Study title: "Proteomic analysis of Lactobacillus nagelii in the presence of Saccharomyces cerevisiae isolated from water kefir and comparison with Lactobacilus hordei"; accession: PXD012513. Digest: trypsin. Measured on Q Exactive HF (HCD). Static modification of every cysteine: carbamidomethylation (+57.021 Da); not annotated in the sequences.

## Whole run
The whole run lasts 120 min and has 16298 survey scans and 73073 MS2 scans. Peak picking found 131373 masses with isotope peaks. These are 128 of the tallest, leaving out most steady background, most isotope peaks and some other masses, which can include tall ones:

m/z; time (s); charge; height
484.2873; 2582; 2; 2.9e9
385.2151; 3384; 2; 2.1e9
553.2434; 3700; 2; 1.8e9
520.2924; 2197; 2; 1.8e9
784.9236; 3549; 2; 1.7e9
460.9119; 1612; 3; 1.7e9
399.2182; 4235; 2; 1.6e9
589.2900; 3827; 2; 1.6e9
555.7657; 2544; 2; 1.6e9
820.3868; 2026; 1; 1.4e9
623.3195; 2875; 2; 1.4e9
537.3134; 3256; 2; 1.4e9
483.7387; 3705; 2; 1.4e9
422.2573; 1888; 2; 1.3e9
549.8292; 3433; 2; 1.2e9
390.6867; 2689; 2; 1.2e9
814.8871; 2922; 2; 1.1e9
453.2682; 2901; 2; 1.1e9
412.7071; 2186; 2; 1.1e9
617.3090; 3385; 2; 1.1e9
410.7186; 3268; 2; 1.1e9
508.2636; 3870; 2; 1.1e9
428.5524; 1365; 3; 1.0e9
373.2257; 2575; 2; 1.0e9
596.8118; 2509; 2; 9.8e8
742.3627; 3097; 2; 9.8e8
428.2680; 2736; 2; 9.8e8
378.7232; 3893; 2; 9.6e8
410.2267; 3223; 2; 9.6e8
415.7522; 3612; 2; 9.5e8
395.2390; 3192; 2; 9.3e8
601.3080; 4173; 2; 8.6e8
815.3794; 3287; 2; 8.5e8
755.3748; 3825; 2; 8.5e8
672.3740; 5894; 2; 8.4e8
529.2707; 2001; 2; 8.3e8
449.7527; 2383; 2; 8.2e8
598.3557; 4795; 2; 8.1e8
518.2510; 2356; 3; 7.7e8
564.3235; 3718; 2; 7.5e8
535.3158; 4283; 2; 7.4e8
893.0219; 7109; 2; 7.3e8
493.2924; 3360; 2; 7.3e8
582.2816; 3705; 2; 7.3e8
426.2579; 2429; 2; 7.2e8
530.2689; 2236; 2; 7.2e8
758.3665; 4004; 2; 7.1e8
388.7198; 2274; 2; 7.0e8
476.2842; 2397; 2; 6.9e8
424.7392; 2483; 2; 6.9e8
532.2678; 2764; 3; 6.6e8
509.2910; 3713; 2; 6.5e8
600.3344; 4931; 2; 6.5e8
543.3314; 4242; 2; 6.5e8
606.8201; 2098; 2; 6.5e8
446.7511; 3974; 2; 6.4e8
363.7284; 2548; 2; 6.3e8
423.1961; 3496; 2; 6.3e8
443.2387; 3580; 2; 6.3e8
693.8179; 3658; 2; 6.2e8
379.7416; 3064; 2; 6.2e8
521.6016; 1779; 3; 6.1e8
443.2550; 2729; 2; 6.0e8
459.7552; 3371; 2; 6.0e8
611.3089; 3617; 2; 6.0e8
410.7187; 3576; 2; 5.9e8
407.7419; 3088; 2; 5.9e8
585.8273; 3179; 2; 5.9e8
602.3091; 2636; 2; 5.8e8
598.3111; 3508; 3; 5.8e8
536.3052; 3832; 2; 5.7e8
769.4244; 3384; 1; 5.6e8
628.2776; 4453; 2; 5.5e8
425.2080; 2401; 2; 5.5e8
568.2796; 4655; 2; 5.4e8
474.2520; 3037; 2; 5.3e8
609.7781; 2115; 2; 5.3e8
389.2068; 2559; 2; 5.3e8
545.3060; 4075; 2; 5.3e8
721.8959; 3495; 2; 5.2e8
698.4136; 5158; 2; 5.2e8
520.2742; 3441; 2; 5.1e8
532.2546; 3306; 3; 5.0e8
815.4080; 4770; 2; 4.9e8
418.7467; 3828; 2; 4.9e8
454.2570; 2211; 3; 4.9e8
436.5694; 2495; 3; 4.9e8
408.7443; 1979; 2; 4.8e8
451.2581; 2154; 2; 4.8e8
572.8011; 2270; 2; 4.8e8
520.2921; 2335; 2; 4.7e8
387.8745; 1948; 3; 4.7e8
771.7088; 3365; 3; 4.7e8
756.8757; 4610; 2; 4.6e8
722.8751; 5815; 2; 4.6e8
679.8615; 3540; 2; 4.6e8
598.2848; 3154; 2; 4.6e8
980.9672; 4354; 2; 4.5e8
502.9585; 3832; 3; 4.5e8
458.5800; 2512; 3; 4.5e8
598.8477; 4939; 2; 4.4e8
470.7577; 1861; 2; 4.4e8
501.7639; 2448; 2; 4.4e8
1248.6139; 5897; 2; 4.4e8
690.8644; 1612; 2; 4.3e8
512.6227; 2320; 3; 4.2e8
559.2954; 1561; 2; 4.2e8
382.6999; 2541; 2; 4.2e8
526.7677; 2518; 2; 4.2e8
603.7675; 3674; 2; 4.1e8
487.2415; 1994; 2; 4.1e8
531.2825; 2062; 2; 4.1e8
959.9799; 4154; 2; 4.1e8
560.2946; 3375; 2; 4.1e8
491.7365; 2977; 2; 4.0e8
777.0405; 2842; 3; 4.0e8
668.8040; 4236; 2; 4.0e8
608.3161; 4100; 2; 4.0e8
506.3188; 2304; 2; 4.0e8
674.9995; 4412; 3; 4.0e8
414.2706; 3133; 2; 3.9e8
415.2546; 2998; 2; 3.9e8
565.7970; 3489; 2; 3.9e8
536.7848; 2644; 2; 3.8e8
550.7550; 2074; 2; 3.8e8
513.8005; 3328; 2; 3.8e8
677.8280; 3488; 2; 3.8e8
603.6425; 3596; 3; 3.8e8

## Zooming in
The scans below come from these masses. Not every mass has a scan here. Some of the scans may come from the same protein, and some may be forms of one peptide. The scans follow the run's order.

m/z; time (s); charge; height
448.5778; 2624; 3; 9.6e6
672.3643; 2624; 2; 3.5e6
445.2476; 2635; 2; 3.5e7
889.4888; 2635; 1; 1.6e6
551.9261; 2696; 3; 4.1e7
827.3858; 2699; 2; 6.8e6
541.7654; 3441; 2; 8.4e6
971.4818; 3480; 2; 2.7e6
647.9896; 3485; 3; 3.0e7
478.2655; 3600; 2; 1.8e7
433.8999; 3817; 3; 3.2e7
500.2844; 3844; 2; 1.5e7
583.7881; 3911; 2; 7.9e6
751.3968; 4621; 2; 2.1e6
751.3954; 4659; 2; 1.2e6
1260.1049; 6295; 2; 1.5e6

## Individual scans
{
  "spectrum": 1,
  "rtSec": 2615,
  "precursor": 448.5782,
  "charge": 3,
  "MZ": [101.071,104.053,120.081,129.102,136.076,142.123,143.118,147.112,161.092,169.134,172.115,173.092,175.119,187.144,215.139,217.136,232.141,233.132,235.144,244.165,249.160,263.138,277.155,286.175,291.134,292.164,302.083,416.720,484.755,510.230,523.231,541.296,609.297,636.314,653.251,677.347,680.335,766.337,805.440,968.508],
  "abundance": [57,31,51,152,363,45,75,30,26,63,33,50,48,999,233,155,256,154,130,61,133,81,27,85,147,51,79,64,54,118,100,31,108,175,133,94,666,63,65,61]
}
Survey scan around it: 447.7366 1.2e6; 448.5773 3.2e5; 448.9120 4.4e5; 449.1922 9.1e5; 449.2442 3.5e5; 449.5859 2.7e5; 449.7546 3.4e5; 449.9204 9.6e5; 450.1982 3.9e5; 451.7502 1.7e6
Shortlist:
#1 VYIYKVENTSK [very strong, 99%]
Protein: Transcription termination/antitermination protein NusA (nusA, A0A3Q8CSX9, Liquorilactobacillus hordei)
Fragment ions: {"y1-H2O": 129.102, "imm Y": 136.076, "y1": 147.112, "a2": 235.144, "b2": 263.138, "y8++": 484.755, "y9++": 541.296, "y6": 677.347, "y7": 805.440, "y8": 968.508}

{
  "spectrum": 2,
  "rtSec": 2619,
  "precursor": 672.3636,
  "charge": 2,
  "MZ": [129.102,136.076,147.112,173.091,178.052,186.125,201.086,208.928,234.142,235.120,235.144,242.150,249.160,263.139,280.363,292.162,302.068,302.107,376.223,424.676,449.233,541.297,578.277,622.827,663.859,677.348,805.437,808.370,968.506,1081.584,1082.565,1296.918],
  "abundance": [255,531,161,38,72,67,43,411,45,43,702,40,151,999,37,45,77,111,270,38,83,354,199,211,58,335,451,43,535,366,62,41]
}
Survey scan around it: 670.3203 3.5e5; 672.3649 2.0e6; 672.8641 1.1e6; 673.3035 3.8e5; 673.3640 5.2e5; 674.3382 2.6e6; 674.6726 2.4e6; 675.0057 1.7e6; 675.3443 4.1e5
The same neutral mass as scan 1, in a different charge state and at about the same time. The peaks in common include scan 1's b2, y1, y6, y7, y8 and y9++.
Shortlist:
#1 VYIYKVENTSK [very strong, 99%]
Protein: Transcription termination/antitermination protein NusA (nusA, A0A3Q8CSX9, Liquorilactobacillus hordei)
Fragment ions: {"y1-H2O": 129.102, "imm Y": 136.076, "y1": 147.112, "y2": 234.142, "a2": 235.144, "b2": 263.139, "YK internal": 292.162, "b3": 376.223, "y4": 449.233, "y9++": 541.297, "y5": 578.277, "y10++": 622.827, "y6": 677.348, "y7": 805.437, "y8": 968.506, "y9": 1081.584}

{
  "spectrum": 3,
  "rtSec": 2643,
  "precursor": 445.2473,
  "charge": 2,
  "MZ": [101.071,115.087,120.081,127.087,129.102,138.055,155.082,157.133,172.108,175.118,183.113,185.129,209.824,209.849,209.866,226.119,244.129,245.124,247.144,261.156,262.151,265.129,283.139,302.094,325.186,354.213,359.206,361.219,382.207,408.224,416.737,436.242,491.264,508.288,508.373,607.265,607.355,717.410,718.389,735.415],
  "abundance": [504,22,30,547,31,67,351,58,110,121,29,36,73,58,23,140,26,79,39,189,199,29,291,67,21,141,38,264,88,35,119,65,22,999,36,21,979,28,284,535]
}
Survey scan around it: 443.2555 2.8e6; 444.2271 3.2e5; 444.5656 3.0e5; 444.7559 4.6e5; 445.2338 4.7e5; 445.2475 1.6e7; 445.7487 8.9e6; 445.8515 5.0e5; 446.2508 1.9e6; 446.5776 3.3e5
Shortlist:
#1 GPQVFVSR [very strong, 99%]
Protein: Transcription termination/antitermination protein NusA (nusA, A0A3Q8CSX9, Liquorilactobacillus hordei)
Fragment ions: {"imm Q": 101.071, "imm F": 120.081, "a2": 127.087, "b2": 155.082, "y1": 175.118, "PQ internal": 226.119, "y2-NH3": 245.124, "VF internal": 247.144, "y2": 262.151, "b3-H2O": 265.129, "b3": 283.139, "PQV internal": 325.186, "a4": 354.213, "y6-H2O++": 359.206, "y3": 361.219, "b4": 382.207, "y7-NH3++": 408.224, "y7++": 416.737, "p-H2O++": 436.242, "y4-NH3": 491.264, "y4": 508.288, "y5": 607.355, "y6-H2O": 717.410, "y6-NH3": 718.389, "y6": 735.415}

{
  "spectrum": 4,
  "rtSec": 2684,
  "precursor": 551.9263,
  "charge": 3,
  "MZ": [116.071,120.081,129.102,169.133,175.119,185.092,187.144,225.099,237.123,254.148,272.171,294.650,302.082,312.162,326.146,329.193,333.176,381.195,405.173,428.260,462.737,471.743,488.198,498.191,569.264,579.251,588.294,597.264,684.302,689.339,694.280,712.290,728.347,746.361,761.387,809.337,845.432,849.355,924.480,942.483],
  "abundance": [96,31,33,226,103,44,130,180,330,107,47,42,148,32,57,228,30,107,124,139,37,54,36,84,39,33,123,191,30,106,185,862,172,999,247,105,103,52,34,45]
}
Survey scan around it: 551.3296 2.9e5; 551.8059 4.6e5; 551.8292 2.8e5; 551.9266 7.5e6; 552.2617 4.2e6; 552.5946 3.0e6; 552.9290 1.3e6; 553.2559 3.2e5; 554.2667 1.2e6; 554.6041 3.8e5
Shortlist:
#1 SHTDGVDPVGTCVGPR [very strong, 99%]
Protein: Transcription termination/antitermination protein NusA (nusA, A0A3Q8CSX9, Liquorilactobacillus hordei)
Fragment ions: {"y1": 175.119, "b2": 225.099, "PVG internal": 254.148, "y2": 272.171, "y5++": 294.650, "y3-NH3": 312.162, "b3": 326.146, "y3": 329.193, "b8++": 405.173, "y4": 428.260, "y9-H2O++": 462.737, "y9++": 471.743, "b5": 498.191, "a6": 569.264, "b6-H2O": 579.251, "y5": 588.294, "b6": 597.264, "y6": 689.339, "b7-H2O": 694.280, "b7": 712.290, "y7-H2O": 728.347, "y7": 746.361, "b8": 809.337, "y8": 845.432, "y9-H2O": 924.480, "y9": 942.483}

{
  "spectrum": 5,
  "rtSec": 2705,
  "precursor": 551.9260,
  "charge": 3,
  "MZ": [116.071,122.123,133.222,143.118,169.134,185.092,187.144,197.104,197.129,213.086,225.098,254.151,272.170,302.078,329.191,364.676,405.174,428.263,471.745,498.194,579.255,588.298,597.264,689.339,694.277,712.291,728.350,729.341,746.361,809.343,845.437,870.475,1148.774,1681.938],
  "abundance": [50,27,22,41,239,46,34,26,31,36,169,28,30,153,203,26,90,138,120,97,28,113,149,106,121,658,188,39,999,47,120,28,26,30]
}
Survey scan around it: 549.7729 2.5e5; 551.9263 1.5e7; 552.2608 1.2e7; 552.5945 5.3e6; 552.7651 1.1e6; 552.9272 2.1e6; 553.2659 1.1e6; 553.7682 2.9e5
The same precursor as scan 4 and at about the same time. Recurring here: that scan's y2, y3, y4, y5, y6, y7, y8 and y9++.
Shortlist:
#1 SHTDGVDPVGTCVGPR [very strong, 99%]
Protein: Transcription termination/antitermination protein NusA (nusA, A0A3Q8CSX9, Liquorilactobacillus hordei)
Fragment ions: {"PV-CO internal": 169.134, "DP-CO internal": 185.092, "a2": 197.104, "PV internal": 197.129, "DP internal": 213.086, "b2": 225.098, "PVG internal": 254.151, "y2": 272.170, "y3": 329.191, "y7-H2O++": 364.676, "b8++": 405.174, "y4": 428.263, "y9++": 471.745, "b5": 498.194, "b6-H2O": 579.255, "y5": 588.298, "b6": 597.264, "y6": 689.339, "b7-H2O": 694.277, "b7": 712.291, "y7-H2O": 728.350, "y7-NH3": 729.341, "y7": 746.361, "b8": 809.343, "y8": 845.437}

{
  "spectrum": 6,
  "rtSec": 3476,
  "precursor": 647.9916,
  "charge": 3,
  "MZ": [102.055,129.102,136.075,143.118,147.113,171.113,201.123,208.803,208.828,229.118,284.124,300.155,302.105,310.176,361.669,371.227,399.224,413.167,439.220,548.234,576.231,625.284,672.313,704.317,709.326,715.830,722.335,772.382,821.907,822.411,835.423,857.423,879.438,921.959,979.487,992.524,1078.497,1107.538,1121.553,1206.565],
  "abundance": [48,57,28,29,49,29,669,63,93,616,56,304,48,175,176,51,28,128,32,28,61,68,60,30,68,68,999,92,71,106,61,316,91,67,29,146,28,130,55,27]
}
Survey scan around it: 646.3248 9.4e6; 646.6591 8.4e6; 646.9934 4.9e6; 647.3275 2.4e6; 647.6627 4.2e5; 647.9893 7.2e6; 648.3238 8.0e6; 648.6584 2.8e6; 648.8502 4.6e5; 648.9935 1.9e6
Shortlist:
#1 VEAVLSHQDQIPGEEYK [very strong, 99%]
Protein: Transcription termination/antitermination protein NusA (nusA, A0A3Q8CSX9, Liquorilactobacillus hordei)
Fragment ions: {"imm E": 102.055, "y1-H2O": 129.102, "imm Y": 136.075, "AV-CO internal": 143.118, "y1": 147.113, "AV internal": 171.113, "a2": 201.123, "b2": 229.118, "PGE internal": 284.124, "b3": 300.155, "y2": 310.176, "y6++": 361.669, "a4": 371.227, "b4": 399.224, "PGEE internal": 413.167, "y3": 439.220, "PGEEY internal": 576.231, "y5": 625.284, "y11++": 672.313, "y6-H2O": 704.317, "y12++": 715.830, "y6": 722.335, "y13++": 772.382, "y14++": 821.907, "y14++ isotope": 822.411, "y7": 835.423, "y15++": 857.423, "y16++": 921.959, "b9": 979.487, "y9": 1078.497, "b10": 1107.538, "y10": 1206.565}

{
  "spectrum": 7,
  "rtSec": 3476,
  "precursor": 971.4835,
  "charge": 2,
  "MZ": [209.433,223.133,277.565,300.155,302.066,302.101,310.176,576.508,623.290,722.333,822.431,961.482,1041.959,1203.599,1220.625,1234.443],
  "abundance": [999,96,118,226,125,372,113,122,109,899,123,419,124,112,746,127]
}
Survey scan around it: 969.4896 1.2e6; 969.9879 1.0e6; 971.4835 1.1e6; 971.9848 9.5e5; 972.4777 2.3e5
The same neutral mass as scan 6, in a different charge state and at about the same time. The peaks in common include scan 6's b3, y2 and y6.
Shortlist:
#1 VEAVLSHQDQIPGEEYK [weak, 60%]
Protein: Transcription termination/antitermination protein NusA (nusA, A0A3Q8CSX9, Liquorilactobacillus hordei), if the peptide is right
Fragment ions: {"b3": 300.155, "y2": 310.176, "y6": 722.333, "b9-H2O": 961.482, "b11-NH3": 1203.599, "b11": 1220.625}

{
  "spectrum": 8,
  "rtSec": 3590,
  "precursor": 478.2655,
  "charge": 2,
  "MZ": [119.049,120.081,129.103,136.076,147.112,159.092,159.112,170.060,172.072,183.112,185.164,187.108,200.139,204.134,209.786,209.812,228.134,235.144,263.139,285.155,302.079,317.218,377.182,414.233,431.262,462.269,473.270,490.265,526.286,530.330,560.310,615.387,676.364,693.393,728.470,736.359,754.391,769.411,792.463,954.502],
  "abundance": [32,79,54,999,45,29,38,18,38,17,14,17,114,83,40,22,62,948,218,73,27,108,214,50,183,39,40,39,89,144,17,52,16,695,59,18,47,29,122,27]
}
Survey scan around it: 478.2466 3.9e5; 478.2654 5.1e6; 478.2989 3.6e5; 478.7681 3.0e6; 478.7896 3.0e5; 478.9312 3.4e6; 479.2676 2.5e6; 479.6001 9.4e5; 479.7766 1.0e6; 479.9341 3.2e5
Shortlist:
#1 YVYVNLGK [very strong, 99%]
Protein: Transcription termination/antitermination protein NusA (nusA, A0A3Q8CSX9, Liquorilactobacillus hordei)
Fragment ions: {"y1-H2O": 129.103, "imm Y": 136.076, "y1": 147.112, "y2-NH3": 187.108, "NL-CO internal": 200.139, "y2": 204.134, "NL internal": 228.134, "a2": 235.144, "b2": 263.139, "NLG internal": 285.155, "y3": 317.218, "YVN internal": 377.182, "y4-NH3": 414.233, "y4": 431.262, "YVNL internal": 490.265, "y5": 530.330, "y6-NH3": 676.364, "y6": 693.393, "y7": 792.463}

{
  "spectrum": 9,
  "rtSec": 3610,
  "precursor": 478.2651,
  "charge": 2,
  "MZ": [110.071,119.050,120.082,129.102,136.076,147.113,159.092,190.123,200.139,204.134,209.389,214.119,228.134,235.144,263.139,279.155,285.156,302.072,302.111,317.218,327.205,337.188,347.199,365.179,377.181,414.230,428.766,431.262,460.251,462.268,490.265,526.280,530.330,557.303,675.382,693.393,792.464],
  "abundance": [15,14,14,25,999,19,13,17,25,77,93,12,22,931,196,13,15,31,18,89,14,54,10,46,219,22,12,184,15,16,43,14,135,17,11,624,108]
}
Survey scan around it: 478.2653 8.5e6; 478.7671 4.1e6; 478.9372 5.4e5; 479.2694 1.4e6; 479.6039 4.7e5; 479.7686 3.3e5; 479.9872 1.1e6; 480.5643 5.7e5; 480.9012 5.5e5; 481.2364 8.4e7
The same precursor as scan 8 and at about the same time. The peaks in common include scan 8's b2, y1, y2, y3, y4, y5, y6 and y7.
Shortlist:
#1 YVYVNLGK [very strong, 99%]
Protein: Transcription termination/antitermination protein NusA (nusA, A0A3Q8CSX9, Liquorilactobacillus hordei)
Fragment ions: {"y1-H2O": 129.102, "imm Y": 136.076, "y1": 147.113, "NL-CO internal": 200.139, "y2": 204.134, "VN internal": 214.119, "NL internal": 228.134, "a2": 235.144, "b2": 263.139, "NLG internal": 285.156, "y3": 317.218, "VNL internal": 327.205, "y6++": 347.199, "YVN internal": 377.181, "y4-NH3": 414.230, "y4": 431.262, "YVNL internal": 490.265, "y5": 530.330, "y6": 693.393, "y7": 792.464}

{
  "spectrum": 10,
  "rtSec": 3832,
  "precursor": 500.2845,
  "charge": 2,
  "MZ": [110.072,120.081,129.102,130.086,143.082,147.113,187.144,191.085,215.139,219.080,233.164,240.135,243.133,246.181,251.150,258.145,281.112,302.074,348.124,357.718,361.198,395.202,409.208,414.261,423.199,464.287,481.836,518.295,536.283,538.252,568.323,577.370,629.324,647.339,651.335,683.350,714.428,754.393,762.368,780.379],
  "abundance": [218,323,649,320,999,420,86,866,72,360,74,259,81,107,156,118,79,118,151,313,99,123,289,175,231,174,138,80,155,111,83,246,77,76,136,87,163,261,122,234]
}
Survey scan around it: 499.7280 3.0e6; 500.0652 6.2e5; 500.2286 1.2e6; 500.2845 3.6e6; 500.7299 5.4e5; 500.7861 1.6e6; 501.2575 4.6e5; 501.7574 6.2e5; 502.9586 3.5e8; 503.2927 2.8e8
Shortlist:
#1 GDIHIFAVK [very strong, 99%]
Protein: Transcription termination/antitermination protein NusA (nusA, A0A3Q8CSX9, Liquorilactobacillus hordei)
Fragment ions: {"imm H": 110.072, "imm F": 120.081, "y1-H2O": 129.102, "y1-NH3": 130.086, "y1": 147.113, "y2": 246.181, "a3": 258.145, "y6++": 357.718, "a4": 395.202, "y7++": 414.261, "b4": 423.199, "y4": 464.287, "b5": 536.283, "y5": 577.370, "b6": 683.350, "y6": 714.428, "b7": 754.393}

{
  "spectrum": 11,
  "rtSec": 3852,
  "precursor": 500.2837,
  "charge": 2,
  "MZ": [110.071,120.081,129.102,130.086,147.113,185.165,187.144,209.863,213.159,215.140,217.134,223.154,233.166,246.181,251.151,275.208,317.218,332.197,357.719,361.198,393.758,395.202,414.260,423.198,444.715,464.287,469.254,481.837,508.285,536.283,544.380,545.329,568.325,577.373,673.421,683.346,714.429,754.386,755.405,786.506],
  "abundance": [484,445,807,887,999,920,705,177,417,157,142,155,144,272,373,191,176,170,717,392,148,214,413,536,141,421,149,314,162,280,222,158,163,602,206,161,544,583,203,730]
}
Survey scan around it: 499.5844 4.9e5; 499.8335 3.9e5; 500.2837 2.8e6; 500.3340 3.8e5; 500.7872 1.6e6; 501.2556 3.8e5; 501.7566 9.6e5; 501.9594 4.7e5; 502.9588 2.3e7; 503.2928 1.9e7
Same precursor as scan 10 and at about the same time. Recurring here: that scan's b7, y1, y2, y4, y5, y6, y6++ and y7++.
Shortlist:
#1 GDIHIFAVK [very strong, 99%]
Protein: Transcription termination/antitermination protein NusA (nusA, A0A3Q8CSX9, Liquorilactobacillus hordei)
Fragment ions: {"imm H": 110.071, "imm F": 120.081, "y1-H2O": 129.102, "y1-NH3": 130.086, "y1": 147.113, "IH-CO internal": 223.154, "y2": 246.181, "IH internal": 251.151, "y3": 317.218, "IFA internal": 332.197, "y6++": 357.719, "a4": 395.202, "y7++": 414.260, "b4": 423.198, "y4": 464.287, "HIFA internal": 469.254, "a5": 508.285, "b5": 536.283, "y5": 577.373, "b6": 683.346, "y6": 714.429, "b7": 754.386}

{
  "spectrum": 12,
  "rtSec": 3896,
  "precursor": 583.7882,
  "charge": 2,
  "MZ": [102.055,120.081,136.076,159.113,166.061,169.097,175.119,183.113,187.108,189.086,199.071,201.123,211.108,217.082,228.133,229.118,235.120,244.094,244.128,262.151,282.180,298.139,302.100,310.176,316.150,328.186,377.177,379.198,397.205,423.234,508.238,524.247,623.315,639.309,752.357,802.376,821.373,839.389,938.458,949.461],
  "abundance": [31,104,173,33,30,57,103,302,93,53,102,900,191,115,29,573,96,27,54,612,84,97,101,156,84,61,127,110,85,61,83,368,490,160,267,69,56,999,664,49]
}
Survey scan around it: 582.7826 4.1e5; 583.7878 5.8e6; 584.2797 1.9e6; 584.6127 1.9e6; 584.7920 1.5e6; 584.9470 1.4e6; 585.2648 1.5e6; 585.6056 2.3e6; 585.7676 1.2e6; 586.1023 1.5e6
Shortlist:
#1 EVVSEVFDSR [very strong, 99%]
Protein: Transcription termination/antitermination protein NusA (nusA, A0A3Q8CSX9, Liquorilactobacillus hordei)
Fragment ions: {"a1": 102.055, "imm F": 120.081, "VS-CO internal": 159.113, "VS-H2O internal": 169.097, "y1": 175.119, "VS internal": 187.108, "SE-CO internal": 189.086, "SE-H2O internal": 199.071, "a2": 201.123, "b2-H2O": 211.108, "SE internal": 217.082, "b2": 229.118, "y2": 262.151, "VSE-H2O internal": 298.139, "b3-H2O": 310.176, "VSE internal": 316.150, "b3": 328.186, "y3": 377.177, "b4-H2O": 397.205, "y4": 524.247, "y5": 623.315, "y6": 752.357, "y7-H2O": 821.373, "y7": 839.389, "y8": 938.458}

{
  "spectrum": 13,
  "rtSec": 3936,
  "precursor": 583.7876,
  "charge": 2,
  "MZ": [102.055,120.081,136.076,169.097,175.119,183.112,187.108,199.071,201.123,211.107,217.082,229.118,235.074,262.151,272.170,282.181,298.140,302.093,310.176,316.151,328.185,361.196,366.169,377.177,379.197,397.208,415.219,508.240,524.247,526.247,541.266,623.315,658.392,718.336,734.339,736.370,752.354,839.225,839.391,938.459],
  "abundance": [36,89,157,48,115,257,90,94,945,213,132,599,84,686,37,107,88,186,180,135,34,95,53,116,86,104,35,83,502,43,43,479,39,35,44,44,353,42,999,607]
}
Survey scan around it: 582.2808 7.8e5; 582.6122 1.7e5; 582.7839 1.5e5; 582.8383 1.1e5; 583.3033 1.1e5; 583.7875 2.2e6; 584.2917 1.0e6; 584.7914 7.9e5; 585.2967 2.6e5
The same precursor as scan 12. The peaks in common include that scan's y1, y2, y3, y4, y5, y6, y7 and y8.
Shortlist:
#1 EVVSEVFDSR [very strong, 99%]
Protein: Transcription termination/antitermination protein NusA (nusA, A0A3Q8CSX9, Liquorilactobacillus hordei)
Fragment ions: {"a1": 102.055, "imm F": 120.081, "VS-H2O internal": 169.097, "y1": 175.119, "VS internal": 187.108, "SE-H2O internal": 199.071, "a2": 201.123, "b2-H2O": 211.107, "SE internal": 217.082, "b2": 229.118, "y2": 262.151, "VSE-H2O internal": 298.140, "b3-H2O": 310.176, "VSE internal": 316.151, "b3": 328.185, "y3": 377.177, "b4-H2O": 397.208, "b4": 415.219, "y4": 524.247, "b5-H2O": 526.247, "y5": 623.315, "y6": 752.354, "y7": 839.391, "y8": 938.459}

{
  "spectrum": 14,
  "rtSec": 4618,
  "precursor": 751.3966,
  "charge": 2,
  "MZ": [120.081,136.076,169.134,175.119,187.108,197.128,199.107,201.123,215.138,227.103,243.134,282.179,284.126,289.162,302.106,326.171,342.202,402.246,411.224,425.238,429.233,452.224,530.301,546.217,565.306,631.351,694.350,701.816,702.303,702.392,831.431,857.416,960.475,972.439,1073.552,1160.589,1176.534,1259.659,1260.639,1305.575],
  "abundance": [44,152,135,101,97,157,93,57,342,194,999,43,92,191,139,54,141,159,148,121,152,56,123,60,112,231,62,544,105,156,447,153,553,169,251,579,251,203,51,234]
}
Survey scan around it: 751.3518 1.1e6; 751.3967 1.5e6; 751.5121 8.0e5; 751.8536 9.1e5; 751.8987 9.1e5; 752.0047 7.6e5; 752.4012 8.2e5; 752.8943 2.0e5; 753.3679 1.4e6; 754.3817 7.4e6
Shortlist:
#1 LEVSLEEATQINR [very strong, 99%]
Protein: Transcription termination/antitermination protein NusA (nusA, A0A3Q8CSX9, Liquorilactobacillus hordei)
Fragment ions: {"y1": 175.119, "VS internal": 187.108, "SL internal": 201.123, "a2": 215.138, "b2": 243.134, "y2": 289.162, "b3": 342.202, "y3": 402.246, "b4-H2O": 411.224, "b4": 429.233, "y4": 530.301, "y5": 631.351, "y6": 702.392, "y7": 831.431, "y8": 960.475, "y9": 1073.552, "y10": 1160.589, "y11": 1259.659}

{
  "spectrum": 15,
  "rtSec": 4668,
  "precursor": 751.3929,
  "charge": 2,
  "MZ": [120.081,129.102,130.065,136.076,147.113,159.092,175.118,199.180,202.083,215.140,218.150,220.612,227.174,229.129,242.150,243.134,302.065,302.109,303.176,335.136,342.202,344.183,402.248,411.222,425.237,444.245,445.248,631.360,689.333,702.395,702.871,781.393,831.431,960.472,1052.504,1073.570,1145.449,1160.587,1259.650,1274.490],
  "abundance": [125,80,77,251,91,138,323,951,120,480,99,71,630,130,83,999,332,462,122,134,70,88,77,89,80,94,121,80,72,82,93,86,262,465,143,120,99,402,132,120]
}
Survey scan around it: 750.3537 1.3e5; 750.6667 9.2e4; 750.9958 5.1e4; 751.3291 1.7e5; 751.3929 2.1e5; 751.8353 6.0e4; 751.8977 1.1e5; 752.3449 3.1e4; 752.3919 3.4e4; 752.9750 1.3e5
Same precursor as scan 14. Recurring here: that scan's y3, y5, y6, y7, y8, y9, y10 and y11.
Shortlist:
#1 LEVSLEEATQINR [very strong, 99%]
Protein: Transcription termination/antitermination protein NusA (nusA, A0A3Q8CSX9, Liquorilactobacillus hordei)
Fragment ions: {"y1": 175.118, "a2": 215.140, "QI internal": 242.150, "b2": 243.134, "b3": 342.202, "y3": 402.248, "b4-H2O": 411.222, "y5": 631.360, "y6": 702.395, "y7": 831.431, "y8": 960.472, "y9": 1073.570, "y10": 1160.587, "y11": 1259.650}

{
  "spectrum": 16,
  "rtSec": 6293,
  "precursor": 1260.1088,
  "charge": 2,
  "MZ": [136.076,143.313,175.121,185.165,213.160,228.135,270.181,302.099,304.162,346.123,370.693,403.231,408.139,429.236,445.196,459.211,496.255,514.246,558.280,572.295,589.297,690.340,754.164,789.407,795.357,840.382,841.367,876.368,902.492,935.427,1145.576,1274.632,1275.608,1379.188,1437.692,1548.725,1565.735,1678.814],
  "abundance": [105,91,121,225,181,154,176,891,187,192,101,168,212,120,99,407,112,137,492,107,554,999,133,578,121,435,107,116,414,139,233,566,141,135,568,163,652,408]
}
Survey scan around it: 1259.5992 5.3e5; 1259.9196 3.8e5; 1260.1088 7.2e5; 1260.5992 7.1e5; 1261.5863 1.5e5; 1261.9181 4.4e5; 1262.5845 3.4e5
Shortlist:
#1 GIVYDEYIQYENEIVTGEVER picked at isotope +1 [very strong, 99%]
Protein: Transcription termination/antitermination protein NusA (nusA, A0A3Q8CSX9, Liquorilactobacillus hordei)
Fragment ions: {"imm Y": 136.076, "y1": 175.121, "IV-CO internal": 185.165, "IV internal": 213.160, "b3": 270.181, "y2": 304.162, "y3": 403.231, "YDE internal": 408.139, "y5": 589.297, "y6": 690.340, "y7": 789.407, "b7": 840.382, "y8": 902.492, "y10": 1145.576, "y11": 1274.632, "y12": 1437.692, "y13-NH3": 1548.725, "y13": 1565.735, "y14": 1678.814}

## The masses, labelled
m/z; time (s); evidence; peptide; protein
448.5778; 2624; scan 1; VYIYKVENTSK; nusA
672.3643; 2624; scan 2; VYIYKVENTSK; nusA
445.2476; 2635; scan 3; GPQVFVSR; nusA
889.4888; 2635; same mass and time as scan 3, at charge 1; GPQVFVSR; nusA
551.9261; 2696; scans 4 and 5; SHTDGVDPVGTCVGPR; nusA
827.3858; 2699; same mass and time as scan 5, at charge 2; SHTDGVDPVGTCVGPR; nusA
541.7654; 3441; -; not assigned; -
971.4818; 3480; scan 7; VEAVLSHQDQIPGEEYK (uncertain); nusA, if the peptide is right
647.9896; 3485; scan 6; VEAVLSHQDQIPGEEYK; nusA
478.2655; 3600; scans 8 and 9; YVYVNLGK; nusA
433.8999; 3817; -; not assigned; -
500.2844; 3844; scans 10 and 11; GDIHIFAVK; nusA
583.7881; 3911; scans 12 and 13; EVVSEVFDSR; nusA
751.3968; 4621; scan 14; LEVSLEEATQINR; nusA
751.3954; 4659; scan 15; LEVSLEEATQINR; nusA
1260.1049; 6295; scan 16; GIVYDEYIQYENEIVTGEVER picked at isotope +1; nusA

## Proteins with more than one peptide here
- Scans 1, 2, 3, 4, 5, 6, 8, 9, 10, 11, 12, 13, 14, 15 and 16: 9 peptides of Transcription termination/antitermination protein NusA (nusA, A0A3Q8CSX9, Liquorilactobacillus hordei). These scans cover residues 54-85, 124-144, 149-173, 180-198 and 239-254 of its 361 residues. Scan 7 may belong here too.